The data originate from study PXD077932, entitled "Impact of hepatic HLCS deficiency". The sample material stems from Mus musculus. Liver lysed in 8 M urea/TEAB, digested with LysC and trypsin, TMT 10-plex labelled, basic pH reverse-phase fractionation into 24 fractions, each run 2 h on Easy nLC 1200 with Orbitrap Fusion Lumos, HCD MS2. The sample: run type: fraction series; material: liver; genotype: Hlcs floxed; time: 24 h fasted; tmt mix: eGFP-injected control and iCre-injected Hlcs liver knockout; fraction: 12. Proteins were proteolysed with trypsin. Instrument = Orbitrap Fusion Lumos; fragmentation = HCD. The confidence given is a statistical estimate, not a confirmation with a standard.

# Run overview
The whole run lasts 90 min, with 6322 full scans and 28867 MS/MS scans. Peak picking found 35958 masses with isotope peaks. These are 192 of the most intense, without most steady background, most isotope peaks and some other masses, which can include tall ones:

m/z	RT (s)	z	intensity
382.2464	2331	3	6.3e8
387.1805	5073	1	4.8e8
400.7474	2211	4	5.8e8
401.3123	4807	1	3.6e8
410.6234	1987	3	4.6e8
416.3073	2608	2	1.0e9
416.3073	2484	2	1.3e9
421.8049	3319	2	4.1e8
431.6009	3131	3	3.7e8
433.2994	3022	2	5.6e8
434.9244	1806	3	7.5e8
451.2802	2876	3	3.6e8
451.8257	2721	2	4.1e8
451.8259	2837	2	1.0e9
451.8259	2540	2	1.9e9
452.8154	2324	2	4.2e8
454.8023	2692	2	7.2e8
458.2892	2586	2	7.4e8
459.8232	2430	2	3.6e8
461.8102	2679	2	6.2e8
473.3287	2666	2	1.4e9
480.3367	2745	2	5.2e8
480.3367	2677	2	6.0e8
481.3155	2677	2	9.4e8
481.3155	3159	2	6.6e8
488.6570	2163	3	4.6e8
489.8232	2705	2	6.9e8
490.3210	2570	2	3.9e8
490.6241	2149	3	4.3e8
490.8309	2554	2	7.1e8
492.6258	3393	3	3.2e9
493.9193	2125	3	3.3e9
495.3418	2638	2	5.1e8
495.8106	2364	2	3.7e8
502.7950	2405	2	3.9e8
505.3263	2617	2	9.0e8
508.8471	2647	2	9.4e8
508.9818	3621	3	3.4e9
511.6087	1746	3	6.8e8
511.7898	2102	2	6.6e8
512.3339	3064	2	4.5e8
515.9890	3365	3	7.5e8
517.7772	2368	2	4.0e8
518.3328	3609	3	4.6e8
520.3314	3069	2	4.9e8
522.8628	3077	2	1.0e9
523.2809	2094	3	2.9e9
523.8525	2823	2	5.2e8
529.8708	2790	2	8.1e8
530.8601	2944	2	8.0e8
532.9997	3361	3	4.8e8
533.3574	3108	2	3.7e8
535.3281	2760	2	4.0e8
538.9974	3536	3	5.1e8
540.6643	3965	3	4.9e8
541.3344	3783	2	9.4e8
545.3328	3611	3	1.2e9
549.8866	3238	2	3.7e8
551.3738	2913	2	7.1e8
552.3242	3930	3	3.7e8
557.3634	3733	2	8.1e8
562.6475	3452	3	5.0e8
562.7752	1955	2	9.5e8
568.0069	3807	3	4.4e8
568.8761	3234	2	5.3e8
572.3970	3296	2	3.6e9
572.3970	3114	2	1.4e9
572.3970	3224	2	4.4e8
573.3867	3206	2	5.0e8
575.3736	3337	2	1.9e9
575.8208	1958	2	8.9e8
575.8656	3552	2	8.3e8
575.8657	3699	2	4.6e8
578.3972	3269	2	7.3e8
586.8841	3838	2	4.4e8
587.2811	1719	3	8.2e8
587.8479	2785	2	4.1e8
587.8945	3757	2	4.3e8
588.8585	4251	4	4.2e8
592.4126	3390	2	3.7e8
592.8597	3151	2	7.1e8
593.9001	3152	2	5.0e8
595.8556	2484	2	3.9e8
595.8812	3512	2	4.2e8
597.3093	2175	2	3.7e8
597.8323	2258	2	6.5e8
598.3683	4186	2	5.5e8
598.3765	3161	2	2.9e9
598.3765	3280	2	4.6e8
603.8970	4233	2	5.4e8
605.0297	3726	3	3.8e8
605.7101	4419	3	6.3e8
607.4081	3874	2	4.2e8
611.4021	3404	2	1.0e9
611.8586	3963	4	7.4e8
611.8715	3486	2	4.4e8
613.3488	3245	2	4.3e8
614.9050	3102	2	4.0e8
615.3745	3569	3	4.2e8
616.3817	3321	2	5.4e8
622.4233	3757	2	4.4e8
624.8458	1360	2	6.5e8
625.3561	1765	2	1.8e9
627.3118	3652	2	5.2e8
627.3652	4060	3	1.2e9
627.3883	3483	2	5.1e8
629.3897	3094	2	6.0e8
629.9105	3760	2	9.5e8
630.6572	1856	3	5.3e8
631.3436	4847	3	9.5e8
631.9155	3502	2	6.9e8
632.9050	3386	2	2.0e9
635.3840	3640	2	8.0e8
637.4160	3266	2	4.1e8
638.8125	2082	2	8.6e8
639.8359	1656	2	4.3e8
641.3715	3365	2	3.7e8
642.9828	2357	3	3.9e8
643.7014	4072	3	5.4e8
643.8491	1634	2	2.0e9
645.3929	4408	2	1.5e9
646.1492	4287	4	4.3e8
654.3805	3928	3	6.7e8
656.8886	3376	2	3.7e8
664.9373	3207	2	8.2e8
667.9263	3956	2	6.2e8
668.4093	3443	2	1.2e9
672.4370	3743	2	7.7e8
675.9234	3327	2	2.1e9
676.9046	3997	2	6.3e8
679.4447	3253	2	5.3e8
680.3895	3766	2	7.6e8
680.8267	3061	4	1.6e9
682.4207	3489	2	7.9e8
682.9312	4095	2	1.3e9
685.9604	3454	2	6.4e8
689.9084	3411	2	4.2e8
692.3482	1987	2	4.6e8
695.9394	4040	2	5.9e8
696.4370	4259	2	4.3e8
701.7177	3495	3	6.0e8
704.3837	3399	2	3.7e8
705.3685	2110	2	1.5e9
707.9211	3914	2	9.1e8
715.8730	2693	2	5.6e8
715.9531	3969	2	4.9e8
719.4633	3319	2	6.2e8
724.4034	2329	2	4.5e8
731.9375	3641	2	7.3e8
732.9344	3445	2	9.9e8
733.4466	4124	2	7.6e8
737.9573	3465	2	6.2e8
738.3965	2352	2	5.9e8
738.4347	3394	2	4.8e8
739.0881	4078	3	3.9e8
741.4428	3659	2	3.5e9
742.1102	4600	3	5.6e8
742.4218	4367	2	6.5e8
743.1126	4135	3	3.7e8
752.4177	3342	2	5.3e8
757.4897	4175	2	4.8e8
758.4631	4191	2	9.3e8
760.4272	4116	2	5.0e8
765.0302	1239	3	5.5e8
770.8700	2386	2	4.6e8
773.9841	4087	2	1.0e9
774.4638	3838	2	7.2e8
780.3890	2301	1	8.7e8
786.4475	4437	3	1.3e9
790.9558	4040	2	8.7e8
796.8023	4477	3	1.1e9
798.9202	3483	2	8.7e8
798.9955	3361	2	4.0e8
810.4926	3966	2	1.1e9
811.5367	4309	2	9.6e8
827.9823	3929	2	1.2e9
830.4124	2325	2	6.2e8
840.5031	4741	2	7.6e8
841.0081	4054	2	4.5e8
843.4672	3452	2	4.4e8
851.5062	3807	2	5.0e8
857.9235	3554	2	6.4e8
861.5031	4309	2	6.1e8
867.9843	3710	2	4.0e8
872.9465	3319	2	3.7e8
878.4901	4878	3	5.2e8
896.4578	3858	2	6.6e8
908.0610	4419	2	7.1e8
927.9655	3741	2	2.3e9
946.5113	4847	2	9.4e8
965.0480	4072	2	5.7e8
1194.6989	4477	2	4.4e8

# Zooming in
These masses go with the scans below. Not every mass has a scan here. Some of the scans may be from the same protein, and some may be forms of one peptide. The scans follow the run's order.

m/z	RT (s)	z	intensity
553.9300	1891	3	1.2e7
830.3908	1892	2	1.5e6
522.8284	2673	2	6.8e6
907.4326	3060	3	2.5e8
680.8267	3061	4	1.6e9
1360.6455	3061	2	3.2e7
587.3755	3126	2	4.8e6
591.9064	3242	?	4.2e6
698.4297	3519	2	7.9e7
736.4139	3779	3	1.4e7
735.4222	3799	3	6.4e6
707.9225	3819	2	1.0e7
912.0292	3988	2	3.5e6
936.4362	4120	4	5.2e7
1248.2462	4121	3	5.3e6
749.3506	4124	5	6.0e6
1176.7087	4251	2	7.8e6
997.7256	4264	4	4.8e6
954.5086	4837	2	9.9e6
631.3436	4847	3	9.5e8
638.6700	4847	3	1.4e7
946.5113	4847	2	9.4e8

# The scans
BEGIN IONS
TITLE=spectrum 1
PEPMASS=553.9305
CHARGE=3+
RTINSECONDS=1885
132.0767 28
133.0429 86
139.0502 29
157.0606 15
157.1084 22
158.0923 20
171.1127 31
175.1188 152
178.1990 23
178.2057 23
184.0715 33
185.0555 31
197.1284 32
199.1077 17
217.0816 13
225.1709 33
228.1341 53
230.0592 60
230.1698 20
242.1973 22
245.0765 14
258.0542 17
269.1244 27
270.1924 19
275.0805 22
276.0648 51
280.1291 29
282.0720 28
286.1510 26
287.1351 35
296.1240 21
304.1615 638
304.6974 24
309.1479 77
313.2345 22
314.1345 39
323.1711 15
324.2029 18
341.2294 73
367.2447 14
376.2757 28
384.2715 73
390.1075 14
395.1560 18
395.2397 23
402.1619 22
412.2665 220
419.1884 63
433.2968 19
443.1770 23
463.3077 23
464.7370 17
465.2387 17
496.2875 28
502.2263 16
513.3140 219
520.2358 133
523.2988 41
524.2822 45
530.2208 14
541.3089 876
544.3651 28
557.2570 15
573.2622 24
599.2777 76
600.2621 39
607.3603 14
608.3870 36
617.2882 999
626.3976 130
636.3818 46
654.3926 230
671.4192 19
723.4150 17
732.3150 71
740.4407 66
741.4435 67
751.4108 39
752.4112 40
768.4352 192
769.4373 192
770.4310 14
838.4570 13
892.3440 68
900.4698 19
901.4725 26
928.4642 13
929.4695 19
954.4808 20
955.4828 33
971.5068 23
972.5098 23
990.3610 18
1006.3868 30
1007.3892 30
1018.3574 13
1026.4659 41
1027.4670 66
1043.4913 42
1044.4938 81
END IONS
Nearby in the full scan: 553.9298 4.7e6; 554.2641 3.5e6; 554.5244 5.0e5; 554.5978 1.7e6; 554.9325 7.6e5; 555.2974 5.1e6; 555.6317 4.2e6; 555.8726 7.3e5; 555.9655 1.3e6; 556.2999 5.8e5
Explained peaks: 175.12 is y1 +R, 304.16 is y2 +E, 419.19 is y3 +D, 520.24 is y4 +T, 617.29 is y5 +P, 309.15 is y5^2+, 732.32 is y6 +D, 892.34 is y7 +C[Carbamidomethyl], 1006.39 is y8 +N, 270.19 is b2 +RI, 341.23 is b3 +A, 412.27 is b4 +A, 541.31 is b5 +E, 654.39 is b6 +L, 768.44 is b7 +N, 928.46 is b8 +C[Carbamidomethyl], 464.74 is b8^2+, 1043.49 is b9 +D, 157.11 is y1-18, 158.09 is y1-17, 286.15 is y2-18, 287.14 is y2-17, 402.16 is y3-17, 502.23 is y4-18, 599.28 is y5-18, 600.26 is y5-17, 324.20 is b3-17, 395.24 is b4-17, 523.30 is b5-18, 524.28 is b5-17, 636.38 is b6-18, 751.41 is b7-17, 1026.47 is b9-17, 242.20 is a2, 313.23 is a3, 384.27 is a4, 513.31 is a5, 626.40 is a6, 740.44 is a7, 900.47 is a8, 171.11 is int. PT-28, 199.11 is int. PT, 217.08 is int. TD, 228.13 is int. LN, 245.08 is int. DE, 275.08 is int. NC[Carbamidomethyl], 276.06 is int. C[Carbamidomethyl]D, 296.12 is int. DPT-18, 314.13 is int. DPT, 390.11 is int. NC[Carbamidomethyl]D, 443.18 is int. PTDE, 133.04 is imm C(cam), 465.24 is b8^2+ isotope, 769.44 is b7 isotope, 1007.39 is y8 isotope
ID: RIAAELNC[Carbamidomethyl]DPTDER
How sure: confident

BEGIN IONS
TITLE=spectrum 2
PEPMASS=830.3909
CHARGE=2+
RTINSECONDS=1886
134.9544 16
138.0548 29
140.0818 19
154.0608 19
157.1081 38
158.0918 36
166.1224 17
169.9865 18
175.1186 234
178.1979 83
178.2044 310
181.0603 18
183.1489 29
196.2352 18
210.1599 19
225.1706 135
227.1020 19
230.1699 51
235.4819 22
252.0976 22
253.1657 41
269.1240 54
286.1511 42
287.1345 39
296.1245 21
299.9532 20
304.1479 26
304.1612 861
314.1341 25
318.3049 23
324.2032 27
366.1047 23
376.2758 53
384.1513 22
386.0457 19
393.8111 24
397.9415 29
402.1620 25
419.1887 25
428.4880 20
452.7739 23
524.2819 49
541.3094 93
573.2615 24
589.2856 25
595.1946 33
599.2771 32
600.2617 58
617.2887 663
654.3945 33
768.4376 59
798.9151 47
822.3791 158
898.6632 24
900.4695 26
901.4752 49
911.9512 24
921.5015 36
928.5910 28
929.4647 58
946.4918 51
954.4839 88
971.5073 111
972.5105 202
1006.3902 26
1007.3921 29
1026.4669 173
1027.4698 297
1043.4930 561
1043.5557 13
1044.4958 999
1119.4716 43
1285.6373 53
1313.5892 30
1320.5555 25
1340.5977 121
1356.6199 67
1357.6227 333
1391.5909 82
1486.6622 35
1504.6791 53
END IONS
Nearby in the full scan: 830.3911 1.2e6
Same neutral mass as scan 1, at another charge and at about the same time. The peaks in common include that scan's b6, b7, b9, y1, y2, y3, y5 and y8.
Explained peaks: 175.12 is y1 +R, 304.16 is y2 +E, 419.19 is y3 +D, 617.29 is y5 +PT, 1006.39 is y8 +NC[Carbamidomethyl]D, 1119.47 is y9 +L, 541.31 is b5, 654.39 is b6 +L, 768.44 is b7 +N, 1043.49 is b9 +C[Carbamidomethyl]D, 1356.62 is b12 +PTD, 157.11 is y1-18, 158.09 is y1-17, 286.15 is y2-18, 287.13 is y2-17, 402.16 is y3-17, 599.28 is y5-18, 600.26 is y5-17, 253.17 is b2-17, 324.20 is b3-17, 524.28 is b5-17, 1026.47 is b9-17, 296.12 is int. DPT-18, 314.13 is int. DPT, 1007.39 is y8 isotope
ID: RIAAELNC[Carbamidomethyl]DPTDER
How sure: confident

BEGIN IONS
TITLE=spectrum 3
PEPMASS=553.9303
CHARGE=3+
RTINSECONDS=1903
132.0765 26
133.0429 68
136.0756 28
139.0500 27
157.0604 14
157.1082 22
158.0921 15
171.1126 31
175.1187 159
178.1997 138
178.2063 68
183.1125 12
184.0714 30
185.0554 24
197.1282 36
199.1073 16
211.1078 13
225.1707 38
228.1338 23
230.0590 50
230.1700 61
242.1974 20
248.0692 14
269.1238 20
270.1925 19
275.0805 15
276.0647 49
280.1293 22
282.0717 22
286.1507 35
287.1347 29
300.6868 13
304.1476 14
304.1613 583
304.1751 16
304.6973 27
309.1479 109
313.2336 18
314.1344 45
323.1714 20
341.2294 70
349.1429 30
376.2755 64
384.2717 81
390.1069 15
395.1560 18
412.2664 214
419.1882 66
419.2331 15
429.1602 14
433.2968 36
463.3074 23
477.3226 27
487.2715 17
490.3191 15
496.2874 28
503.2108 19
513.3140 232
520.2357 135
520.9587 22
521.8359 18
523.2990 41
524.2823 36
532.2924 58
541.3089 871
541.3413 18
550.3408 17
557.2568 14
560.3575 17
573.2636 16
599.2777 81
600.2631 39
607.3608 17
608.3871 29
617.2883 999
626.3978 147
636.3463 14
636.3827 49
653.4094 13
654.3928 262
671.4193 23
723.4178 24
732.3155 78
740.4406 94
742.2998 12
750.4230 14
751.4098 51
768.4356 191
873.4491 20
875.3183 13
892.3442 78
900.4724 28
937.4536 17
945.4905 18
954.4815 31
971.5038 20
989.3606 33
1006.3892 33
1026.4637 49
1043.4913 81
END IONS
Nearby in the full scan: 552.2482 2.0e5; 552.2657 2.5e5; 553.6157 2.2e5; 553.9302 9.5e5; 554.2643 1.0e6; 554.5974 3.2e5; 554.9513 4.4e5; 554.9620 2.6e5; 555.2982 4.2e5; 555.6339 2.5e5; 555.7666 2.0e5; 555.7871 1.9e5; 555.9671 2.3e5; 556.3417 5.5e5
The same precursor as scan 1 and at about the same time. Shared peaks include scan 1's y2, y3, y4, y5, y5^2+, y6, y7 and y8.
Explained peaks: 175.12 is y1 +R, 304.16 is y2 +E, 419.19 is y3 +D, 520.24 is y4 +T, 617.29 is y5 +P, 309.15 is y5^2+, 732.32 is y6 +D, 892.34 is y7 +C[Carbamidomethyl], 1006.39 is y8 +N, 270.19 is b2 +RI, 341.23 is b3 +A, 412.27 is b4 +A, 541.31 is b5 +E, 654.39 is b6 +L, 768.44 is b7 +N, 1043.49 is b9 +C[Carbamidomethyl]D, 157.11 is y1-18, 158.09 is y1-17, 286.15 is y2-18, 287.13 is y2-17, 503.21 is y4-17, 599.28 is y5-18, 600.26 is y5-17, 875.32 is y7-17, 989.36 is y8-17, 523.30 is b5-18, 524.28 is b5-17, 636.38 is b6-18, 750.42 is b7-18, 751.41 is b7-17, 1026.46 is b9-17, 242.20 is a2, 313.23 is a3, 384.27 is a4, 513.31 is a5, 626.40 is a6, 740.44 is a7, 171.11 is int. PT-28, 199.11 is int. PT, 228.13 is int. LN, 248.07 is int. C[Carbamidomethyl]D-28, 275.08 is int. NC[Carbamidomethyl], 276.06 is int. C[Carbamidomethyl]D, 314.13 is int. DPT, 390.11 is int. NC[Carbamidomethyl]D, 429.16 is int. DPTD, 133.04 is imm C(cam)
ID: RIAAELNC[Carbamidomethyl]DPTDER
How sure: confident

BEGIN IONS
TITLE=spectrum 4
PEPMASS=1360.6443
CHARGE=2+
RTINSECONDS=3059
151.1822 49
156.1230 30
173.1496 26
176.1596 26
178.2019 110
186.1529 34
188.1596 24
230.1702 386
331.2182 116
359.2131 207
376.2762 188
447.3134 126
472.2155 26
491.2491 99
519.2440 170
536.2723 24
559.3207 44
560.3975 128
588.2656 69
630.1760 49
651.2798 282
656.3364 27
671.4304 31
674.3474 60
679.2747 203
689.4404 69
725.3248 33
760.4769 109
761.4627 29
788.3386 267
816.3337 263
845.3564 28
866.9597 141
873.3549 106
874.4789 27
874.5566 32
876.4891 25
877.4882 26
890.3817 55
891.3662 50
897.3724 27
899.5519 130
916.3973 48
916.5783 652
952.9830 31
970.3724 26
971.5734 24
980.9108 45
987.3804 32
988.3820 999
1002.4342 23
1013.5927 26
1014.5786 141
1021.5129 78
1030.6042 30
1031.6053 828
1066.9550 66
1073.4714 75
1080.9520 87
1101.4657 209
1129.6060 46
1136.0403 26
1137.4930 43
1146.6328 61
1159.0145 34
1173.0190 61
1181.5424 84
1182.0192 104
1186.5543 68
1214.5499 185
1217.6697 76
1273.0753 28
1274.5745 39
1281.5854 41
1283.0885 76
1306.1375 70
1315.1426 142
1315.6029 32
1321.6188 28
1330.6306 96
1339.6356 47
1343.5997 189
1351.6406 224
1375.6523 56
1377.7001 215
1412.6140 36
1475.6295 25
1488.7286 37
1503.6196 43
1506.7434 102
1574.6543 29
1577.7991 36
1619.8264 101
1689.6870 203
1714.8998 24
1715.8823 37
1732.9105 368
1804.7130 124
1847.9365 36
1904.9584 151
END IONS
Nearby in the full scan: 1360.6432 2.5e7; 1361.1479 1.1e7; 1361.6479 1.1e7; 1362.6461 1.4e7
Explained peaks: 376.28 is y1 +K[TMT6plex], 447.31 is y2 +A, 560.40 is y3 +L, 689.44 is y4 +E, 760.48 is y5 +A, 916.58 is y6 +R, 1031.61 is y7 +D, 1146.63 is y8 +D, 1217.67 is y9 +A, 1377.70 is y10 +C[Carbamidomethyl], 1506.74 is y11 +E, 1619.83 is y12 +L, 1732.91 is y13 +L, 866.96 is y13^2+, 1847.94 is y14 +D, 1904.96 is y15 +G, 952.98 is y15^2+, 1021.51 is y16^2+ +H, 1181.54 is y18^2+ +C[Carbamidomethyl]C[Carbamidomethyl], 359.21 is b1 +[TMT6plex]-E, 519.24 is b2 +C[Carbamidomethyl], 679.27 is b3 +C[Carbamidomethyl], 816.33 is b4 +H, 873.35 is b5 +G, 988.38 is b6 +D, 1101.47 is b7 +L, 1214.55 is b8 +L, 1343.60 is b9 +E, 1503.62 is b10 +C[Carbamidomethyl], 1574.65 is b11 +A, 1689.69 is b12 +D, 1804.71 is b13 +D, 980.91 is b14^2+ +R, 1080.95 is b16^2+ +AE, 1137.49 is b17^2+ +L, 1173.02 is b18^2+ +A, 671.43 is y4-18, 899.55 is y6-17, 1013.59 is y7-18, 1014.58 is y7-17, 1129.61 is y8-17, 1488.73 is y11-18, 1714.90 is y13-18, 1715.88 is y13-17, 970.37 is b6-18, 331.22 is a1, 491.25 is a2, 651.28 is a3, 788.34 is a4, 845.36 is a5, 1073.47 is a7, 1186.55 is a8, 1315.60 is a9, 1475.63 is a10, 1351.64 is p-18^2+, 472.22 is int. DRAE, 230.17 is tag ion
ID: [TMT6plex]-EC[Carbamidomethyl]C[Carbamidomethyl]HGDLLEC[Carbamidomethyl]ADDRAELAK[TMT6plex]
How sure: confident

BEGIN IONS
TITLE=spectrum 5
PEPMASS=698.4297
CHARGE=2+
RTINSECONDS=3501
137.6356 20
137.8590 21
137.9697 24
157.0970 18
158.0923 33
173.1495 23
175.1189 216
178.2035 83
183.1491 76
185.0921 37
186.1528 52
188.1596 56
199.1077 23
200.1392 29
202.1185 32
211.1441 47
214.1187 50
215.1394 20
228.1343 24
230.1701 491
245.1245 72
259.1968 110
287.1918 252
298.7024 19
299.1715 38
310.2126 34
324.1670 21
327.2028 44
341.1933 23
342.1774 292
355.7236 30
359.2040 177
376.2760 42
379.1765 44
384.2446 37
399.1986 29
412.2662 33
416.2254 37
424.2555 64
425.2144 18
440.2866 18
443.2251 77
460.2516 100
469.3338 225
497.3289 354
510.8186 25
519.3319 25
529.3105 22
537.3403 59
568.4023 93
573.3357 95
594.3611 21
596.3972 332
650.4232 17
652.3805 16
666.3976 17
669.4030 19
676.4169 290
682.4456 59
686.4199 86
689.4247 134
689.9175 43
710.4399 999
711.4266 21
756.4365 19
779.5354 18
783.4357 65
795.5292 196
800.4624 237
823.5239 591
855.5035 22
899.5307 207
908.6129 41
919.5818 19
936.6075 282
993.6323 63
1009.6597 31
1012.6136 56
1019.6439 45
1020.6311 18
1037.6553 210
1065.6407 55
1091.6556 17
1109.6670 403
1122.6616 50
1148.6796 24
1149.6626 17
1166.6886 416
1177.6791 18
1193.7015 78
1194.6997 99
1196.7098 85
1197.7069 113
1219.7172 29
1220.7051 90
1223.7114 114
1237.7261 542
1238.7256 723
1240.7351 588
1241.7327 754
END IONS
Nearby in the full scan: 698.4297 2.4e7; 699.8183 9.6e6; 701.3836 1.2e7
Explained peaks: 175.12 is y1 +R, 359.20 is y3 +PS, 460.25 is y4 +T, 573.34 is y5 +I, 686.42 is y6 +I, 800.46 is y7 +N, 899.53 is y8 +V, 1012.61 is y9 +I, 1109.67 is y10 +P, 287.19 is b1 +[TMT6plex]-G, 384.24 is b2 +P, 497.33 is b3 +I, 596.40 is b4 +V, 710.44 is b5 +N, 823.52 is b6 +I, 936.61 is b7 +I, 1037.66 is b8 +T, 158.09 is y1-17, 245.12 is y2-17, 341.19 is y3-18, 342.18 is y3-17, 443.23 is y4-17, 783.44 is y7-17, 1091.66 is y10-18, 919.58 is b7-17, 1019.64 is b8-18, 1020.63 is b8-17, 259.20 is a1, 469.33 is a3, 568.40 is a4, 682.45 is a5, 795.53 is a6, 908.61 is a7, 1009.66 is a8, 689.42 is p-18^2+, 689.92 is p-17^2+, 157.10 is int. PS-28, 183.15 is int. PI-28, 185.09 is int. PS, 199.11 is int. TP, 200.14 is int. NI-28, 211.14 is int. PI, 214.12 is int. VN, 215.14 is int. IT, 228.13 is int. NI, 310.21 is int. PIV, 327.20 is int. IVN, 424.26 is int. PIVN, 440.29 is int. IVNI, 537.34 is int. PIVNI, 650.42 is int. PIVNII, 230.17 is tag ion
ID: [TMT6plex]-GPIVNIITPSR
How sure: confident

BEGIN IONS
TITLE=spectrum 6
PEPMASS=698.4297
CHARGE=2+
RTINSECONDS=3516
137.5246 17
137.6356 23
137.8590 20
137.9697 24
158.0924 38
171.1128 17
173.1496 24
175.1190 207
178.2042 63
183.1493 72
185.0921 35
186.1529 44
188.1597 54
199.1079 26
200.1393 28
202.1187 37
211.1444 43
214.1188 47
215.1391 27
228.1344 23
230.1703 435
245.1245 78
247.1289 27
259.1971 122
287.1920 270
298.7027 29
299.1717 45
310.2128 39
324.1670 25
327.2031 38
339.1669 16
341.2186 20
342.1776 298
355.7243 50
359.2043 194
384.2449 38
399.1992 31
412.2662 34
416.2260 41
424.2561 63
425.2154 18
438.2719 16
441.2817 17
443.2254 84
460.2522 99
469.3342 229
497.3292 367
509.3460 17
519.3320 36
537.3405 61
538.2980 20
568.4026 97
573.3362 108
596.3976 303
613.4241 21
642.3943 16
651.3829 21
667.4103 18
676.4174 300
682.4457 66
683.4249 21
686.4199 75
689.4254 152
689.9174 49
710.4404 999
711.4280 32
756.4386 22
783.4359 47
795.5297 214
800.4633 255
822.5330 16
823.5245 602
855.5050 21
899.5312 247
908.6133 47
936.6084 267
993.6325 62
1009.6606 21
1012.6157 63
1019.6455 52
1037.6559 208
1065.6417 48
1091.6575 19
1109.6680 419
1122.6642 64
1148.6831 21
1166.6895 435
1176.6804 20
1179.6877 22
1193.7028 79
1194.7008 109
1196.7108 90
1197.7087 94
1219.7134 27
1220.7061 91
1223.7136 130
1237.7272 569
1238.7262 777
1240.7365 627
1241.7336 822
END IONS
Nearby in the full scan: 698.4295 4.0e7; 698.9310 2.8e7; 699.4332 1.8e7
The same precursor as scan 5 and at about the same time. Recurring here: scan 5's y3, y4, y5, y6, y7, y8, y9 and y10.
Explained peaks: 175.12 is y1 +R, 359.20 is y3 +PS, 460.25 is y4 +T, 573.34 is y5 +I, 686.42 is y6 +I, 800.46 is y7 +N, 899.53 is y8 +V, 1012.62 is y9 +I, 1109.67 is y10 +P, 287.19 is b1 +[TMT6plex]-G, 384.24 is b2 +P, 497.33 is b3 +I, 596.40 is b4 +V, 710.44 is b5 +N, 823.52 is b6 +I, 936.61 is b7 +I, 1037.66 is b8 +T, 158.09 is y1-17, 245.12 is y2-17, 342.18 is y3-17, 443.23 is y4-17, 783.44 is y7-17, 1091.66 is y10-18, 1019.65 is b8-18, 259.20 is a1, 469.33 is a3, 568.40 is a4, 682.45 is a5, 795.53 is a6, 908.61 is a7, 1009.66 is a8, 689.43 is p-18^2+, 689.92 is p-17^2+, 171.11 is int. TP-28, 183.15 is int. PI-28, 185.09 is int. PS, 199.11 is int. TP, 200.14 is int. NI-28, 211.14 is int. PI, 214.12 is int. VN, 215.14 is int. IT, 228.13 is int. NI, 310.21 is int. PIV, 327.20 is int. IVN, 341.22 is int. NII, 424.26 is int. PIVN, 537.34 is int. PIVNI, 230.17 is tag ion
ID: [TMT6plex]-GPIVNIITPSR
How sure: confident

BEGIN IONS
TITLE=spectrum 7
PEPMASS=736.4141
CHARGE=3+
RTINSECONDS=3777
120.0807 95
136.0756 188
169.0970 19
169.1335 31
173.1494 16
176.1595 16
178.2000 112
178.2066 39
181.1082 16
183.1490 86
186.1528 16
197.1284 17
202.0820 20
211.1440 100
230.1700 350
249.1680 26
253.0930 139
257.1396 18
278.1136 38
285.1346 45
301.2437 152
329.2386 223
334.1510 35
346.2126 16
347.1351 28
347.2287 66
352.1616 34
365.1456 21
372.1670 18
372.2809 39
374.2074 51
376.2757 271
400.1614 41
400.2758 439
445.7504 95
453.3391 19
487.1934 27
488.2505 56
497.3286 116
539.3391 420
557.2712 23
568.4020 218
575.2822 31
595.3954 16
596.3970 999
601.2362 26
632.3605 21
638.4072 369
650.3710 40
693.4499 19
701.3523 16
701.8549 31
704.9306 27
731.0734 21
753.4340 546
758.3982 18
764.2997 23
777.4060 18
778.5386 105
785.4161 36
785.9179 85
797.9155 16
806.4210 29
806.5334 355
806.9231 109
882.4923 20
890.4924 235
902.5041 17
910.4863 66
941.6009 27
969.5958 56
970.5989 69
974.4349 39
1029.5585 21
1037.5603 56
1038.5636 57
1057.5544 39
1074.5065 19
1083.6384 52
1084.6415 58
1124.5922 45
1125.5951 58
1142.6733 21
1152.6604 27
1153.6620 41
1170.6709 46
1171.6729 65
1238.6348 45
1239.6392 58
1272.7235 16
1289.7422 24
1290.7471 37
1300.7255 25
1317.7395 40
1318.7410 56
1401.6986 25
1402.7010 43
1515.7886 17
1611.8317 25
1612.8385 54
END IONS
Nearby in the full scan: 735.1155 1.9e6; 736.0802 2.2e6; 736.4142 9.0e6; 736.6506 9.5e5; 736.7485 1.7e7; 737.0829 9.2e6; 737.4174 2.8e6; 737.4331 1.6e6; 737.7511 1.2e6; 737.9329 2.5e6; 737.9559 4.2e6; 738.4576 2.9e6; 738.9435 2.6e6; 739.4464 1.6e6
Explained peaks: 376.28 is y1 +K[TMT6plex], 539.34 is y2 +Y, 638.41 is y3 +V, 753.43 is y4 +D, 890.49 is y5 +H, 445.75 is y5^2+, 1037.56 is y6 +F, 1124.59 is y7 +S, 1238.63 is y8 +N, 1401.70 is y9 +Y, 701.35 is y9^2+, 1611.83 is y11 +PL, 806.42 is y11^2+, 329.24 is b1 +[TMT6plex]-V, 400.28 is b2 +A, 497.33 is b3 +P, 596.40 is b4 +V, 693.45 is b5 +P, 806.53 is b6 +L, 969.60 is b7 +Y, 1083.64 is b8 +N, 1170.67 is b9 +S, 1317.74 is b10 +F, 785.42 is b12^2+ +HD, 797.92 is y11-17^2+, 1152.66 is b9-18, 301.24 is a1, 372.28 is a2, 568.40 is a4, 778.54 is a6, 941.60 is a7, 1142.67 is a9, 1289.74 is a10, 169.10 is int. AP, 169.13 is int. PV-28, 183.15 is int. PL-28, 197.13 is int. PV, 202.08 is int. NS, 211.14 is int. PL, 253.09 is int. HD, 257.14 is int. FH-28, 278.11 is int. YN, 285.13 is int. FH, 347.14 is int. YNS-18, 352.16 is int. HDV, 365.15 is int. YNS, 372.17 is int. SFH, 374.21 is int. PLY, 400.16 is int. FHD, 487.19 is int. SFHD, 488.25 is int. PLYN, 575.28 is int. PLYNS, 120.08 is imm F, 136.08 is imm Y, 230.17 is tag ion, 1038.56 is y6 isotope, 1084.64 is b8 isotope, 1125.60 is y7 isotope, 1171.67 is b9 isotope, 1239.64 is y8 isotope, 1290.75 is a10 isotope, 1318.74 is b10 isotope
ID: [TMT6plex]-VAPVPLYNSFHDVYK[TMT6plex]
How sure: confident

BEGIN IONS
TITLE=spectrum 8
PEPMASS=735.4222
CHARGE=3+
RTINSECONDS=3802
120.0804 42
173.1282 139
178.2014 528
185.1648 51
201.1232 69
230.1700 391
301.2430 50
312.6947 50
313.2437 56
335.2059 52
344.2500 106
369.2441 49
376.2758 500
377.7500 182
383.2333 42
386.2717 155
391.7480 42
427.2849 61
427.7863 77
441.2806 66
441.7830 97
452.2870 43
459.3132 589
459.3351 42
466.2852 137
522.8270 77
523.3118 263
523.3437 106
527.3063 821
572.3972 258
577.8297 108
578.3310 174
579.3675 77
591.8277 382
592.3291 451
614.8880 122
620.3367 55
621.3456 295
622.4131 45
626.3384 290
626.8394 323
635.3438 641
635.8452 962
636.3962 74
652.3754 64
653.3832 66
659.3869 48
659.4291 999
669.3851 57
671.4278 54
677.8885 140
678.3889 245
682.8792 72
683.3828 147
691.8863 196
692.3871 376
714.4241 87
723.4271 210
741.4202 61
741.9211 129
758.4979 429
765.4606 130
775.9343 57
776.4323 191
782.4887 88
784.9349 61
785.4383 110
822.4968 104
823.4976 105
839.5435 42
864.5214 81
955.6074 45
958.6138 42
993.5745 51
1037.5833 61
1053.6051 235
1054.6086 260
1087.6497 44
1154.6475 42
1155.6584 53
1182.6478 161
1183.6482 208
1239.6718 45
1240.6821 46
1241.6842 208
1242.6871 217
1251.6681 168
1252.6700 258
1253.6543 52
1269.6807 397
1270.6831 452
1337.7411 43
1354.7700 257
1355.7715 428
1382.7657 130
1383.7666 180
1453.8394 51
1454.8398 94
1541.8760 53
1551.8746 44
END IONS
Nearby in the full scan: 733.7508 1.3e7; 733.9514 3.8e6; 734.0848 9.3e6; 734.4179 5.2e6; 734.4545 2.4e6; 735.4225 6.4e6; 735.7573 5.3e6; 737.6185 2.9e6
Explained peaks: 376.28 is y1 +K[TMT6plex], 523.31 is y2 +M[Oxidation], 636.40 is y3 +L, 723.43 is y4 +S, 822.50 is y5 +V, 386.27 is b1 +[TMT6plex]-R, 335.21 is b3^2+ +PW, 782.49 is b4 +I, 391.75 is b4^2+, 441.28 is b5^2+ +V, 1053.61 is b7 +GD, 527.31 is b7^2+, 1182.65 is b8 +E, 591.83 is b8^2+, 1269.68 is b9 +S, 635.34 is b9^2+, 1382.77 is b10 +I, 691.89 is b10^2+, 741.42 is b11^2+ +V, 784.93 is b12^2+ +S, 459.31 is y2-64, 572.40 is y3-64, 659.43 is y4-64, 758.50 is y5-64, 958.61 is y7-64, 652.38 is b3-17, 765.46 is b4-17, 383.23 is b4-17^2+, 1251.67 is b9-18, 626.34 is b9-18^2+, 682.88 is b10-18^2+, 775.93 is b12-18^2+, 1154.65 is a8, 1241.68 is a9, 1354.77 is a10, 230.17 is tag ion, 592.33 is b8^2+ isotope, 626.84 is b9-18^2+ isotope, 635.85 is b9^2+ isotope, 785.44 is b12^2+ isotope, 823.50 is y5 isotope, 1054.61 is b7 isotope, 1155.66 is a8 isotope, 1183.65 is b8 isotope, 1242.69 is a9 isotope, 1252.67 is b9-18 isotope, 1270.68 is b9 isotope, 1383.77 is b10 isotope
ID: [TMT6plex]-RPWIVGDESIVSLM[Oxidation]K[TMT6plex]
How sure: confident

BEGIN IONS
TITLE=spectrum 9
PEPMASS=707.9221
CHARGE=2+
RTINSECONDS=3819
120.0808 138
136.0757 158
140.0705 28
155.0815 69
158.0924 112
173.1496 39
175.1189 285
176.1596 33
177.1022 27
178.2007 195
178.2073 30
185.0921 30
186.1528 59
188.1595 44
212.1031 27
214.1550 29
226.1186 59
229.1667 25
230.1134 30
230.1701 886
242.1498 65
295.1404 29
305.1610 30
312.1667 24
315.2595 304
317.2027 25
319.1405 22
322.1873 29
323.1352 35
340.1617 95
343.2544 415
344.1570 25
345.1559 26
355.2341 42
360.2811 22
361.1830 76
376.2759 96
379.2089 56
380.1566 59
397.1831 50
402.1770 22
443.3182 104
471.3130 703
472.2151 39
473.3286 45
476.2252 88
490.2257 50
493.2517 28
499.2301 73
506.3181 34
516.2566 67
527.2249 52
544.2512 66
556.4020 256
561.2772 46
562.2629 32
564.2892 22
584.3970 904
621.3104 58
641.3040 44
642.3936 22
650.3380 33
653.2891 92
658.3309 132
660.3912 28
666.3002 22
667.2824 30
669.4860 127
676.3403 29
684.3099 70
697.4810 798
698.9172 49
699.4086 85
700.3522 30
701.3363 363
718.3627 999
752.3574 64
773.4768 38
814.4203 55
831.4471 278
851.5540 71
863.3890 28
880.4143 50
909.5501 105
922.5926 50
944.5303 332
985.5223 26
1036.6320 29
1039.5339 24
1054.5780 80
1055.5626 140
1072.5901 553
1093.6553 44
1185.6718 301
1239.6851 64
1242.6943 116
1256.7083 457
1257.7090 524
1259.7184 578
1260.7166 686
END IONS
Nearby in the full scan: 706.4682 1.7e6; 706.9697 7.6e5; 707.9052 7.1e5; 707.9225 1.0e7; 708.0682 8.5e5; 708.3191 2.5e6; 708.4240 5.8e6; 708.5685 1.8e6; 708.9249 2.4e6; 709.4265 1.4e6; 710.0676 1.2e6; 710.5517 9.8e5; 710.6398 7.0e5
Explained peaks: 175.12 is y1 +R, 322.19 is y2 +F, 379.21 is y3 +G, 493.25 is y4 +N, 564.29 is y5 +A, 621.31 is y6 +G, 718.36 is y7 +P, 831.45 is y8 +I, 944.53 is y9 +L, 1072.59 is y10 +Q, 343.25 is b1 +[TMT6plex]-L, 471.31 is b2 +Q, 584.40 is b3 +L, 697.48 is b4 +I, 851.55 is b6 +PG, 922.59 is b7 +A, 1036.63 is b8 +N, 1093.66 is b9 +G, 158.09 is y1-17, 305.16 is y2-17, 476.23 is y4-17, 701.34 is y7-17, 814.42 is y8-17, 1055.56 is y10-17, 315.26 is a1, 443.32 is a2, 556.40 is a3, 669.49 is a4, 698.92 is p-18^2+, 699.41 is p-17^2+, 155.08 is int. PG, 214.16 is int. QL-28, 226.12 is int. PGA, 242.15 is int. QL, 319.14 is int. NGF, 340.16 is int. PGAN, 355.23 is int. QLI, 397.18 is int. PGANG, 544.25 is int. PGANGF, 120.08 is imm F, 230.17 is tag ion
ID: [TMT6plex]-LQLIPGANGFR
How sure: confident

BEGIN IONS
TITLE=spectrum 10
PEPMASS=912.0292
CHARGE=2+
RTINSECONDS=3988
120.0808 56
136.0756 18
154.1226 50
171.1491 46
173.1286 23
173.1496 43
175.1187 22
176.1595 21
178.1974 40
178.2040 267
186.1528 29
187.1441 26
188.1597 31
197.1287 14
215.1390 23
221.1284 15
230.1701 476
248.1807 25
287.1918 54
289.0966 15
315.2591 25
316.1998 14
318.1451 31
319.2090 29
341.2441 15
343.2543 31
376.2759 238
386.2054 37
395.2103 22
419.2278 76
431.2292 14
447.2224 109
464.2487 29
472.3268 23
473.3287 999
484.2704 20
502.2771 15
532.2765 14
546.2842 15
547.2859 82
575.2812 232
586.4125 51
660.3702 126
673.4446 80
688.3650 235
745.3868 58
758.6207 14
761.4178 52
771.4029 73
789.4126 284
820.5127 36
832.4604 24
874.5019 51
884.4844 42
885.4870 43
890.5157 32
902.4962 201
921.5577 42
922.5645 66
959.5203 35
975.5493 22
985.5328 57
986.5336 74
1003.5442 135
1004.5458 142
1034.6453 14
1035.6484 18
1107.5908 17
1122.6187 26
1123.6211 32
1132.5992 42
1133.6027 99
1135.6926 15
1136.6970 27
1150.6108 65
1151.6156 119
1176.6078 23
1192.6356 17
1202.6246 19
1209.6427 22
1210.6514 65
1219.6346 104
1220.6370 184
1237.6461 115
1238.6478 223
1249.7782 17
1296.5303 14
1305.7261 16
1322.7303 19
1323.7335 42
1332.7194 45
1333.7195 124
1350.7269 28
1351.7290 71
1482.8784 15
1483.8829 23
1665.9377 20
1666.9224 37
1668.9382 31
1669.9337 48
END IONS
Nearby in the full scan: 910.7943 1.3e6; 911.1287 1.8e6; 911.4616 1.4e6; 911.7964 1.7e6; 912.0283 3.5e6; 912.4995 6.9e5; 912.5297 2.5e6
Explained peaks: 376.28 is y1 +K[TMT6plex], 473.33 is y2 +P, 586.41 is y3 +I, 673.44 is y4 +S, 820.51 is y5 +F, 921.56 is y6 +T, 1034.65 is y7 +L, 1135.69 is y8 +T, 287.19 is b1 +[TMT6plex]-G, 447.22 is b2 +C[Carbamidomethyl], 575.28 is b3 +Q, 688.37 is b4 +L, 789.41 is b5 +T, 902.50 is b6 +L, 1003.54 is b7 +T, 1150.61 is b8 +F, 1237.65 is b9 +S, 1350.73 is b10 +I, 771.40 is b5-18, 884.48 is b6-18, 985.53 is b7-18, 1132.60 is b8-18, 1219.63 is b9-18, 1332.72 is b10-18, 419.23 is a2, 547.29 is a3, 660.37 is a4, 761.42 is a5, 874.50 is a6, 975.55 is a7, 1122.62 is a8, 1209.64 is a9, 1322.73 is a10, 187.14 is int. LT-28, 197.13 is int. LT-18, 215.14 is int. LT, 289.10 is int. C[Carbamidomethyl]Q, 120.08 is imm F, 230.17 is tag ion, 885.49 is b6-18 isotope, 1004.55 is b7 isotope, 1035.65 is y7 isotope, 1123.62 is a8 isotope
ID: [TMT6plex]-GC[Carbamidomethyl]QLTLTFSIPK[TMT6plex]
How sure: confident

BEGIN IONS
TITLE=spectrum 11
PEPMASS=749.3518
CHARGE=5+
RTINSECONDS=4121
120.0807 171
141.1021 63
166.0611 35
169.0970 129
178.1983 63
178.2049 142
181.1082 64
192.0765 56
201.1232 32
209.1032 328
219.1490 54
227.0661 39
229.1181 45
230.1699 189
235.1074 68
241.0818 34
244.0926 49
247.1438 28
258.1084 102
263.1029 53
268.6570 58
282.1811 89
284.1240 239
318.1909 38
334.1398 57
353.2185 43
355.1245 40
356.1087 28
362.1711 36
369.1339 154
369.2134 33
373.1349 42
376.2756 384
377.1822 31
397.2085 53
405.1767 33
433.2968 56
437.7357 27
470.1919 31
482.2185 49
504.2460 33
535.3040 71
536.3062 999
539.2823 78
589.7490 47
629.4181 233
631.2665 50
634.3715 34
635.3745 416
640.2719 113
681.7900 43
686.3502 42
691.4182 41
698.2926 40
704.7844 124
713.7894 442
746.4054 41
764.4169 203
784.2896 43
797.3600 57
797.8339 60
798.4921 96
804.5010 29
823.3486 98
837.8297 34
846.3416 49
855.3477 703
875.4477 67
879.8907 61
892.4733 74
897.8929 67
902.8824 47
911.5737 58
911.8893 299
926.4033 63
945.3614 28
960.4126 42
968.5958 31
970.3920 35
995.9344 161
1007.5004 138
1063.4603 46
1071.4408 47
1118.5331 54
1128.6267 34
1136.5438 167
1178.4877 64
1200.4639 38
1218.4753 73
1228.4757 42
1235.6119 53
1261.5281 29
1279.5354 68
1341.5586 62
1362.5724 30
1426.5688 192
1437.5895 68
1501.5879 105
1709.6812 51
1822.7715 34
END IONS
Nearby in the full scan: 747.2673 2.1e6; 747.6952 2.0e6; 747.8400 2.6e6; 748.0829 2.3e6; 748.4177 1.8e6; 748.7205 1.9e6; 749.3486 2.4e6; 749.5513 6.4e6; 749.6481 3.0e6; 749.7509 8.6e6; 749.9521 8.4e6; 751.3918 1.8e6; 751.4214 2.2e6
Explained peaks: 376.28 is y1 +K[TMT6plex], 536.31 is y2 +C[Carbamidomethyl], 268.66 is y2^2+, 635.37 is y3 +V, 318.19 is y3^2+, 764.42 is y4 +E, 892.47 is y5 +Q, 1007.50 is y6 +D, 1136.54 is y7 +E, 1235.61 is y8 +V, 209.10 is b2 +AH, 369.13 is b3 +C[Carbamidomethyl], 482.22 is b4 +L, 698.29 is b6 +SE, 797.36 is b7 +V, 926.40 is b8 +E, 1063.46 is b9 +H, 1178.49 is b10 +D, 589.75 is b10^2+, 1279.54 is b11 +T, 640.27 is b11^2+, 1426.57 is b12 +M[Oxidation], 713.79 is b12^2+, 797.83 is b14^2+ +PA, 1709.68 is b15 +D, 855.35 is b15^2+, 1822.77 is b16 +L, 911.89 is b16^2+, 960.41 is b17^2+ +P, 995.93 is b18^2+ +A, 746.41 is y4-18, 875.45 is y5-17, 437.74 is y5-18^2+, 1118.53 is y7-18, 1261.53 is b11-18, 631.27 is b11-18^2+, 1362.57 is b12-64, 704.78 is b12-18^2+, 846.34 is b15-18^2+, 902.88 is b16-18^2+, 181.11 is a2, 141.10 is int. PA-28, 169.10 is int. PA, 201.12 is int. LS, 219.15 is int. FV-28, 229.12 is int. EV, 235.11 is int. DF-28, 244.09 is int. DQ, 247.14 is int. FV, 258.11 is int. QE, 263.10 is int. DF, 282.18 is int. LPA, 284.12 is int. PAD, 334.14 is int. ADF, 353.22 is int. PAIA, 355.12 is int. EDQ-18, 362.17 is int. DFV, 373.13 is int. EDQ, 397.21 is int. PADL, 405.18 is int. AADF, 539.28 is int. PAIAAD, 120.08 is imm F, 230.17 is tag ion
ID: AHC[Carbamidomethyl]LSEVEHDTM[Oxidation]PADLPAIAADFVEDQEVC[Carbamidomethyl]K[TMT6plex]
How sure: confident

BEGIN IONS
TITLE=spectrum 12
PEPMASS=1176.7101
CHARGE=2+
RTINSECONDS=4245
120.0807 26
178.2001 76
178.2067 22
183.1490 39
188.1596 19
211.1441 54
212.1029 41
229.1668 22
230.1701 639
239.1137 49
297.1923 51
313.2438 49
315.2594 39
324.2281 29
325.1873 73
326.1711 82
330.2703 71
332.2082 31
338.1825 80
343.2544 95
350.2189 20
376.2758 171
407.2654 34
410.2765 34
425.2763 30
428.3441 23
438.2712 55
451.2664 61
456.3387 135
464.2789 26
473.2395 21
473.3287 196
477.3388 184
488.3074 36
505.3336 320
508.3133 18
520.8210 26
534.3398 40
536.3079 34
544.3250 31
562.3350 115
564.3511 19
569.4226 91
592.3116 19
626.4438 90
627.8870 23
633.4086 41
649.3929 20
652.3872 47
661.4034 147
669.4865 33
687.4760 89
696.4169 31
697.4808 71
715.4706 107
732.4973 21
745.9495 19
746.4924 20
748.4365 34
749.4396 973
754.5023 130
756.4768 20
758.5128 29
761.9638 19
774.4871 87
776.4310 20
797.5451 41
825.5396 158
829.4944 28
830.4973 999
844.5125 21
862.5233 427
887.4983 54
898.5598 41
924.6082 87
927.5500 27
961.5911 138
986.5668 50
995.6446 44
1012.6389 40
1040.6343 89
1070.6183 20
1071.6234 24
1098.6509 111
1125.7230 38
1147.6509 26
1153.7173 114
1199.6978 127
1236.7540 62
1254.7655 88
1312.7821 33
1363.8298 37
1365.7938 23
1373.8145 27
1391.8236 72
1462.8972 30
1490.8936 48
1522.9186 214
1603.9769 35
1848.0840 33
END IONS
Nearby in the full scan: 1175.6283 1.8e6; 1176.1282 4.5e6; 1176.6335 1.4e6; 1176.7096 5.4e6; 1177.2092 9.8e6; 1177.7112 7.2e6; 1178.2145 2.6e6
Explained peaks: none
ID: no peptide assigned

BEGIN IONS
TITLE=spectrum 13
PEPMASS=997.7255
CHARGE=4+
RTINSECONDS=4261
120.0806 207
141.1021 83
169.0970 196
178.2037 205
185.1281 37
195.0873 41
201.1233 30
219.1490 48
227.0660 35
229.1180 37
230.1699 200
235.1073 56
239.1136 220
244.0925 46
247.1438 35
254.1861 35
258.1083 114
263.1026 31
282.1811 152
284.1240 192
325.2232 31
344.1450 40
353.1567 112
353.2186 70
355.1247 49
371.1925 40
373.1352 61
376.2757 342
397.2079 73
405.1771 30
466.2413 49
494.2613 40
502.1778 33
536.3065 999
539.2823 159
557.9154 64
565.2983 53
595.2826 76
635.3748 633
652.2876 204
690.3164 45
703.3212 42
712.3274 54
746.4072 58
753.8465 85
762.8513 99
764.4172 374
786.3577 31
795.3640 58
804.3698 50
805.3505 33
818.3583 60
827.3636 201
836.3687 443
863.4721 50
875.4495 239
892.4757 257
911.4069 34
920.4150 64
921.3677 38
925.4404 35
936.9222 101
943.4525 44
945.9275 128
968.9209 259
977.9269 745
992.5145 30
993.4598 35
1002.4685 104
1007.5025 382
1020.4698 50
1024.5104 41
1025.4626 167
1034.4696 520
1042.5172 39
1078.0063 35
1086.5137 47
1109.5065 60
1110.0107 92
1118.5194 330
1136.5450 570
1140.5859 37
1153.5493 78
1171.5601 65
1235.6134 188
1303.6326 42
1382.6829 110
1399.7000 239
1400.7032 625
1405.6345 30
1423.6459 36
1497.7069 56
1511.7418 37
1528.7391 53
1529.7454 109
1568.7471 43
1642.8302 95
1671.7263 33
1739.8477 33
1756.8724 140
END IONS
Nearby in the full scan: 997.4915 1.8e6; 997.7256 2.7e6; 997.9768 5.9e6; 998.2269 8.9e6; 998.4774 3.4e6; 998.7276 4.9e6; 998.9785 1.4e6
Compared with scan 11, the neutral mass is about 245.15 Da heavier. Recurring here: that scan's y1, y2, y3, y4, y5, y6, y7 and y8. Moved by the same mass, divided by the ion's charge: scan 11's b6 to 943.45, b7 to 1042.52, b8 to 1171.56, b10 to 1423.65, b10^2+ to 712.33.
Explained peaks: 376.28 is y1 +K[TMT6plex], 536.31 is y2 +C[Carbamidomethyl], 635.37 is y3 +V, 764.42 is y4 +E, 892.48 is y5 +Q, 1007.50 is y6 +D, 1136.55 is y7 +E, 1235.61 is y8 +V, 1382.68 is y9 +F, 1497.71 is y10 +D, 1568.75 is y11 +A, 943.45 is b6, 1042.52 is b7 +V, 1171.56 is b8 +E, 1423.65 is b10 +HD, 712.33 is b10^2+, 762.85 is b11^2+ +T, 1671.73 is b12 +M[Oxidation], 836.37 is b12^2+, 557.92 is b12^3+, 920.42 is b14^2+ +PA, 977.93 is b15^2+ +D, 652.29 is b15^3+, 1034.47 is b16^2+ +L, 1118.52 is b18^2+ +PA, 746.41 is y4-18, 875.45 is y5-17, 925.44 is b6-18, 1024.51 is b7-18, 1153.55 is b8-18, 1405.63 is b10-18, 703.32 is b10-18^2+, 753.85 is b11-18^2+, 827.36 is b12-18^2+, 911.41 is b14-18^2+, 968.92 is b15-18^2+, 1025.46 is b16-18^2+, 1109.51 is b18-18^2+, 993.46 is p-17^4+, 141.10 is int. PA-28, 169.10 is int. PA, 185.13 is int. AI, 201.12 is int. LS, 219.15 is int. FV-28, 229.12 is int. EV, 235.11 is int. DF-28, 244.09 is int. DQ, 247.14 is int. FV, 258.11 is int. QE, 263.10 is int. DF, 282.18 is int. LPA, 284.12 is int. PAD, 344.15 is int. VED, 353.22 is int. PAIA, 355.12 is int. EDQ-18, 371.19 is int. IAAD, 373.14 is int. EDQ, 397.21 is int. PADL, 405.18 is int. AADF, 494.26 is int. PADLP, 502.18 is int. EDQE, 539.28 is int. PAIAAD, 565.30 is int. PADLPA, 120.08 is imm F, 230.17 is tag ion, 1110.01 is b18-18^2+ isotope
ID: [TMT6plex]-AH[Oxidation]C[Carbamidomethyl]LSEVEHDTM[Oxidation]PADLPAIAADFVEDQEVC[Carbamidomethyl]K[TMT6plex]
How sure: leaning

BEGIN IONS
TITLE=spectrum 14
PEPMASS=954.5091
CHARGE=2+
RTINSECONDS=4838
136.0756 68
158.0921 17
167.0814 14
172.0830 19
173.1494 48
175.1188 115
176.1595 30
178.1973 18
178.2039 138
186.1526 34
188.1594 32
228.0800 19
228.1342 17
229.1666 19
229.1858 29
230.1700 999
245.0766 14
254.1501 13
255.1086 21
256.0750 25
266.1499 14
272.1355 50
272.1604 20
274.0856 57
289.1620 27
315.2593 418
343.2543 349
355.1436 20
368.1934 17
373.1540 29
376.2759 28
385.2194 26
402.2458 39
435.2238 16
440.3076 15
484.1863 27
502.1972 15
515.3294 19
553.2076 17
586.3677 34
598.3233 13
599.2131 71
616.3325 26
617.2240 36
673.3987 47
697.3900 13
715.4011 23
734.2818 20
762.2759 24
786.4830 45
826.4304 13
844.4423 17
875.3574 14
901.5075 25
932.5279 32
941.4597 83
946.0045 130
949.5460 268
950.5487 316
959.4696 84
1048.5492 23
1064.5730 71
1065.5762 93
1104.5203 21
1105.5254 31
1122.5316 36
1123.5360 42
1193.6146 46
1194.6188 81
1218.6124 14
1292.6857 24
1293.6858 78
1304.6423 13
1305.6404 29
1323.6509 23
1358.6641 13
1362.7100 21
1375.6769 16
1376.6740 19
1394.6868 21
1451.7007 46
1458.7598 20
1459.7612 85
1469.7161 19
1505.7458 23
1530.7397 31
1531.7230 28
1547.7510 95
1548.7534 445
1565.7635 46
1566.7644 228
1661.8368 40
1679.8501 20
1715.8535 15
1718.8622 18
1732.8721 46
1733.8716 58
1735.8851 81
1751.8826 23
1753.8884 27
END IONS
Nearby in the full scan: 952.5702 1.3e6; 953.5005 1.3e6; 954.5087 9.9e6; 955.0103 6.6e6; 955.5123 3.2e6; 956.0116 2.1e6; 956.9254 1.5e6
Explained peaks: 175.12 is y1 +R, 289.16 is y2 +N, 402.25 is y3 +L, 515.33 is y4 +I, 586.37 is y5 +A, 673.40 is y6 +S, 786.48 is y7 +L, 949.55 is y8 +Y, 1064.57 is y9 +D, 1193.61 is y10 +E, 1292.69 is y11 +V, 1565.76 is y13 +P[Oxidation]C[Carbamidomethyl], 343.25 is b1 +[TMT6plex]-L, 616.33 is b3 +P[Oxidation]C[Carbamidomethyl], 715.40 is b4 +V, 844.44 is b5 +E, 959.47 is b6 +D, 1122.53 is b7 +Y, 158.09 is y1-17, 272.14 is y2-17, 385.22 is y3-17, 932.53 is y8-17, 1547.75 is y13-18, 598.32 is b3-18, 697.39 is b4-18, 826.43 is b5-18, 941.46 is b6-18, 1104.52 is b7-18, 1304.64 is b9-18, 1375.68 is b10-18, 315.26 is a1, 228.13 is int. LN, 245.08 is int. ED, 254.15 is int. LSA-18, 272.16 is int. LSA, 274.09 is int. P[Oxidation]C[Carbamidomethyl], 373.15 is int. P[Oxidation]C[Carbamidomethyl]V, 435.22 is int. YLSA, 502.20 is int. P[Oxidation]C[Carbamidomethyl]VE, 617.22 is int. P[Oxidation]C[Carbamidomethyl]VED, 136.08 is imm Y, 230.17 is tag ion, 950.55 is y8 isotope, 1065.58 is y9 isotope, 1123.54 is b7 isotope, 1376.67 is b10-18 isotope
ID: [TMT6plex]-LP[Oxidation]C[Carbamidomethyl]VEDYLSAILNR
How sure: fairly confident

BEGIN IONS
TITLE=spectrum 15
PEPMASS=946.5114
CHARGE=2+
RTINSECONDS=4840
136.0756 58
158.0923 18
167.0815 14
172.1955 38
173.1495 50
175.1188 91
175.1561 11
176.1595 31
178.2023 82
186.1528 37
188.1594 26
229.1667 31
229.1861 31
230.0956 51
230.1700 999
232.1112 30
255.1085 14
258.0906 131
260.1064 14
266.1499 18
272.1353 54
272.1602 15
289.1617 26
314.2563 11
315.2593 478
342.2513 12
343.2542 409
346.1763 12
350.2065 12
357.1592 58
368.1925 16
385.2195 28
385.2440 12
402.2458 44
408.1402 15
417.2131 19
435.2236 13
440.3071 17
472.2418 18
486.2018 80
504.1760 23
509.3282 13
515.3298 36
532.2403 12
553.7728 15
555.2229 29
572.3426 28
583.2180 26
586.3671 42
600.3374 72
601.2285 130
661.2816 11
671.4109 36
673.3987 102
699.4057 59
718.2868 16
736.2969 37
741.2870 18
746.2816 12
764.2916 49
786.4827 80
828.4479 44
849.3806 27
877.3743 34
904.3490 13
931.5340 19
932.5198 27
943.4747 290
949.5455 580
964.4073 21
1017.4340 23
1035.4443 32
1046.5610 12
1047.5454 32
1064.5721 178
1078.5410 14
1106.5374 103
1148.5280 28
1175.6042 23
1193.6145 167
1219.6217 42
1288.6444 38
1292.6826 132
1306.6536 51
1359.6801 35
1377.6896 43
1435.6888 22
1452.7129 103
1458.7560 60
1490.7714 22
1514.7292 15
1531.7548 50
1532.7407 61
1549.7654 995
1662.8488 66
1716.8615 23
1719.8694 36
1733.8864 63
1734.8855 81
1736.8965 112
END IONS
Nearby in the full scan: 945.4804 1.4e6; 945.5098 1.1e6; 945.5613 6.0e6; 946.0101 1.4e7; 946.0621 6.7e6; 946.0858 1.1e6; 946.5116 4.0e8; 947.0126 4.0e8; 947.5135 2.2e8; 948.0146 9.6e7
Compared with scan 14, this peptide measures about 16.00 Da lighter. Shared peaks include scan 14's y4, y5, y6, y7, y8, y9, y10 and y11. Moved by the same mass: scan 14's b3 to 600.34, b4 to 699.41, b5 to 828.45, b6 to 943.47, b7 to 1106.54.
Explained peaks: 175.12 is y1 +R, 289.16 is y2 +N, 402.25 is y3 +L, 515.33 is y4 +I, 586.37 is y5 +A, 673.40 is y6 +S, 786.48 is y7 +L, 949.55 is y8 +Y, 1064.57 is y9 +D, 1193.61 is y10 +E, 1292.68 is y11 +V, 1452.71 is y12 +C[Carbamidomethyl], 1549.77 is y13 +P, 343.25 is b1 +[TMT6plex]-L, 440.31 is b2 +P, 600.34 is b3 +C[Carbamidomethyl], 699.41 is b4 +V, 828.45 is b5 +E, 943.47 is b6 +D, 1106.54 is b7 +Y, 1219.62 is b8 +L, 1306.65 is b9 +S, 1377.69 is b10 +A, 1490.77 is b11 +I, 158.09 is y1-17, 272.14 is y2-17, 385.22 is y3-17, 931.53 is y8-18, 932.52 is y8-17, 1046.56 is y9-18, 1047.55 is y9-17, 1175.60 is y10-18, 1435.69 is y12-17, 1531.75 is y13-18, 1532.74 is y13-17, 1288.64 is b9-18, 1359.68 is b10-18, 315.26 is a1, 572.34 is a3, 671.41 is a4, 1078.54 is a7, 230.10 is int. PC[Carbamidomethyl]-28, 232.11 is int. C[Carbamidomethyl]V-28, 258.09 is int. PC[Carbamidomethyl], 260.11 is int. C[Carbamidomethyl]V, 272.16 is int. LSA, 357.16 is int. PC[Carbamidomethyl]V, 385.24 is int. LSAI, 408.14 is int. EDY, 435.22 is int. YLSA, 486.20 is int. PC[Carbamidomethyl]VE, 504.18 is int. C[Carbamidomethyl]VED, 601.23 is int. PC[Carbamidomethyl]VED, 764.29 is int. PC[Carbamidomethyl]VEDY, 136.08 is imm Y, 230.17 is tag ion
ID: [TMT6plex]-LPC[Carbamidomethyl]VEDYLSAILNR
How sure: confident

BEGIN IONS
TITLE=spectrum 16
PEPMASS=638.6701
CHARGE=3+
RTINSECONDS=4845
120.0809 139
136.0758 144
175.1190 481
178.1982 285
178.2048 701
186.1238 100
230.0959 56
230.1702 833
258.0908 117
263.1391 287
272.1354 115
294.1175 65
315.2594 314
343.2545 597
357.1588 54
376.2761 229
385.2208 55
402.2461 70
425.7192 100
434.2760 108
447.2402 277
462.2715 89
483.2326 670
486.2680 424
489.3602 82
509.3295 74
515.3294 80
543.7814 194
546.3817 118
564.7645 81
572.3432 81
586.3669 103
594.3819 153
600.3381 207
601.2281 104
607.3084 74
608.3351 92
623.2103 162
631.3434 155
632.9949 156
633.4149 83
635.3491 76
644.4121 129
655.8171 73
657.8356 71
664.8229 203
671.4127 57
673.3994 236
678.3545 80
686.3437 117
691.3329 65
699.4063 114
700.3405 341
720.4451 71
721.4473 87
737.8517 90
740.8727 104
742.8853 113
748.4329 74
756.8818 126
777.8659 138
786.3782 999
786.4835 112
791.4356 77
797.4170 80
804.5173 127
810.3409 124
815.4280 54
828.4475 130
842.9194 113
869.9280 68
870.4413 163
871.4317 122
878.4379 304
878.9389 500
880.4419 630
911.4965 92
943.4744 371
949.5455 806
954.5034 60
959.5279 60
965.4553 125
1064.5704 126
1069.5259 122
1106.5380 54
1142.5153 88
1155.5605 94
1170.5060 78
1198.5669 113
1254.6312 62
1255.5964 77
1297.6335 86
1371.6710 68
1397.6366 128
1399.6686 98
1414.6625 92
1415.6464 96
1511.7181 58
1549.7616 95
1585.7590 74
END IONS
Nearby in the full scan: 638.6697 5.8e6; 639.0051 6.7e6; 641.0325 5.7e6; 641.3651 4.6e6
Against scan 15, the neutral mass is about 21.98 Da heavier. Shared peaks include scan 15's b5, y1, y3, y4, y5, y6, y7 and y8. Moved by the same mass: scan 15's b6 to 965.46, b10 to 1399.67.
Explained peaks: 175.12 is y1 +R, 402.25 is y3 +LN, 515.33 is y4 +I, 586.37 is y5 +A, 673.40 is y6 +S, 786.48 is y7 +L, 949.55 is y8 +Y, 543.78 is y9^2+ +D[Cation:Na], 657.84 is y11^2+ +VE, 737.85 is y12^2+ +C[Carbamidomethyl], 786.38 is y13^2+ +P, 343.25 is b1 +[TMT6plex]-L, 600.34 is b3 +PC[Carbamidomethyl], 699.41 is b4 +V, 828.45 is b5 +E, 965.46 is b6 +D[Cation:Na], 1399.67 is b10, 272.14 is y2-17, 385.22 is y3-17, 1069.53 is y9-17, 1198.57 is y10-17, 1297.63 is y11-17, 777.87 is y13-17^2+, 315.26 is a1, 572.34 is a3, 671.41 is a4, 1371.67 is a10, 632.99 is p-17^3+, 357.16 is int. PC[Carbamidomethyl]V, 623.21 is int. PC[Carbamidomethyl]VED[Cation:Na], 136.08 is imm Y, 230.17 is tag ion
ID: [TMT6plex]-LPC[Carbamidomethyl]VEDYLSAILNR + a sodium ion in place of a proton (+21.982 Da) (site open)
How sure: fairly confident

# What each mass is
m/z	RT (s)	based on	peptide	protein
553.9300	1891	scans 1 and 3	RIAAELNC[Carbamidomethyl]DPTDER	Kynu
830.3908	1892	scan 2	RIAAELNC[Carbamidomethyl]DPTDER	Kynu
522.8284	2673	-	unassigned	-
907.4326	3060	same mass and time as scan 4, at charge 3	[TMT6plex]-EC[Carbamidomethyl]C[Carbamidomethyl]HGDLLEC[Carbamidomethyl]ADDRAELAK[TMT6plex]	Alb
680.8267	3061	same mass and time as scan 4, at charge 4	[TMT6plex]-EC[Carbamidomethyl]C[Carbamidomethyl]HGDLLEC[Carbamidomethyl]ADDRAELAK[TMT6plex]	Alb
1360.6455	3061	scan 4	[TMT6plex]-EC[Carbamidomethyl]C[Carbamidomethyl]HGDLLEC[Carbamidomethyl]ADDRAELAK[TMT6plex]	Alb
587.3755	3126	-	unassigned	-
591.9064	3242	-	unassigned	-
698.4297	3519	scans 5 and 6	[TMT6plex]-GPIVNIITPSR	Kynu
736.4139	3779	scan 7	[TMT6plex]-VAPVPLYNSFHDVYK[TMT6plex]	Kynu
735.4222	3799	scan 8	[TMT6plex]-RPWIVGDESIVSLM[Oxidation]K[TMT6plex]	Kynu
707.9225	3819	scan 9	[TMT6plex]-LQLIPGANGFR	Kynu
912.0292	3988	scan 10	[TMT6plex]-GC[Carbamidomethyl]QLTLTFSIPK[TMT6plex]	Kynu
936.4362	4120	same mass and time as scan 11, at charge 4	AHC[Carbamidomethyl]LSEVEHDTM[Oxidation]PADLPAIAADFVEDQEVC[Carbamidomethyl]K[TMT6plex]	Alb
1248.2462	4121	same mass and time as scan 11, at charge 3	AHC[Carbamidomethyl]LSEVEHDTM[Oxidation]PADLPAIAADFVEDQEVC[Carbamidomethyl]K[TMT6plex]	Alb
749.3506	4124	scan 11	AHC[Carbamidomethyl]LSEVEHDTM[Oxidation]PADLPAIAADFVEDQEVC[Carbamidomethyl]K[TMT6plex]	Alb
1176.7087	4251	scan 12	unassigned	-
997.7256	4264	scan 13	[TMT6plex]-AH[Oxidation]C[Carbamidomethyl]LSEVEHDTM[Oxidation]PADLPAIAADFVEDQEVC[Carbamidomethyl]K[TMT6plex] (uncertain)	Alb, if the peptide is right
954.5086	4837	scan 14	[TMT6plex]-LP[Oxidation]C[Carbamidomethyl]VEDYLSAILNR	Alb
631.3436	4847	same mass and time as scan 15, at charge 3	[TMT6plex]-LPC[Carbamidomethyl]VEDYLSAILNR	Alb
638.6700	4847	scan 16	[TMT6plex]-LPC[Carbamidomethyl]VEDYLSAILNR + a sodium ion in place of a proton (+21.982 Da) (site open)	Alb
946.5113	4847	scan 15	[TMT6plex]-LPC[Carbamidomethyl]VEDYLSAILNR	Alb

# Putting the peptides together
- Scans 1, 2, 3, 5, 6, 7, 8, 9 and 10: 6 peptides of Kynureninase (Kynu, Q9CXF0). These scans cover residues 15-28, 107-121, 320-330, 385-395, 400-411 and 435-449 of its 464 residues.
- Scans 4, 11, 14, 15 and 16: 3 peptides of Albumin (Alb, P07724). These scans cover residues 268-286, 311-341 and 470-483 of its 608 residues. Scan 13 may belong here too.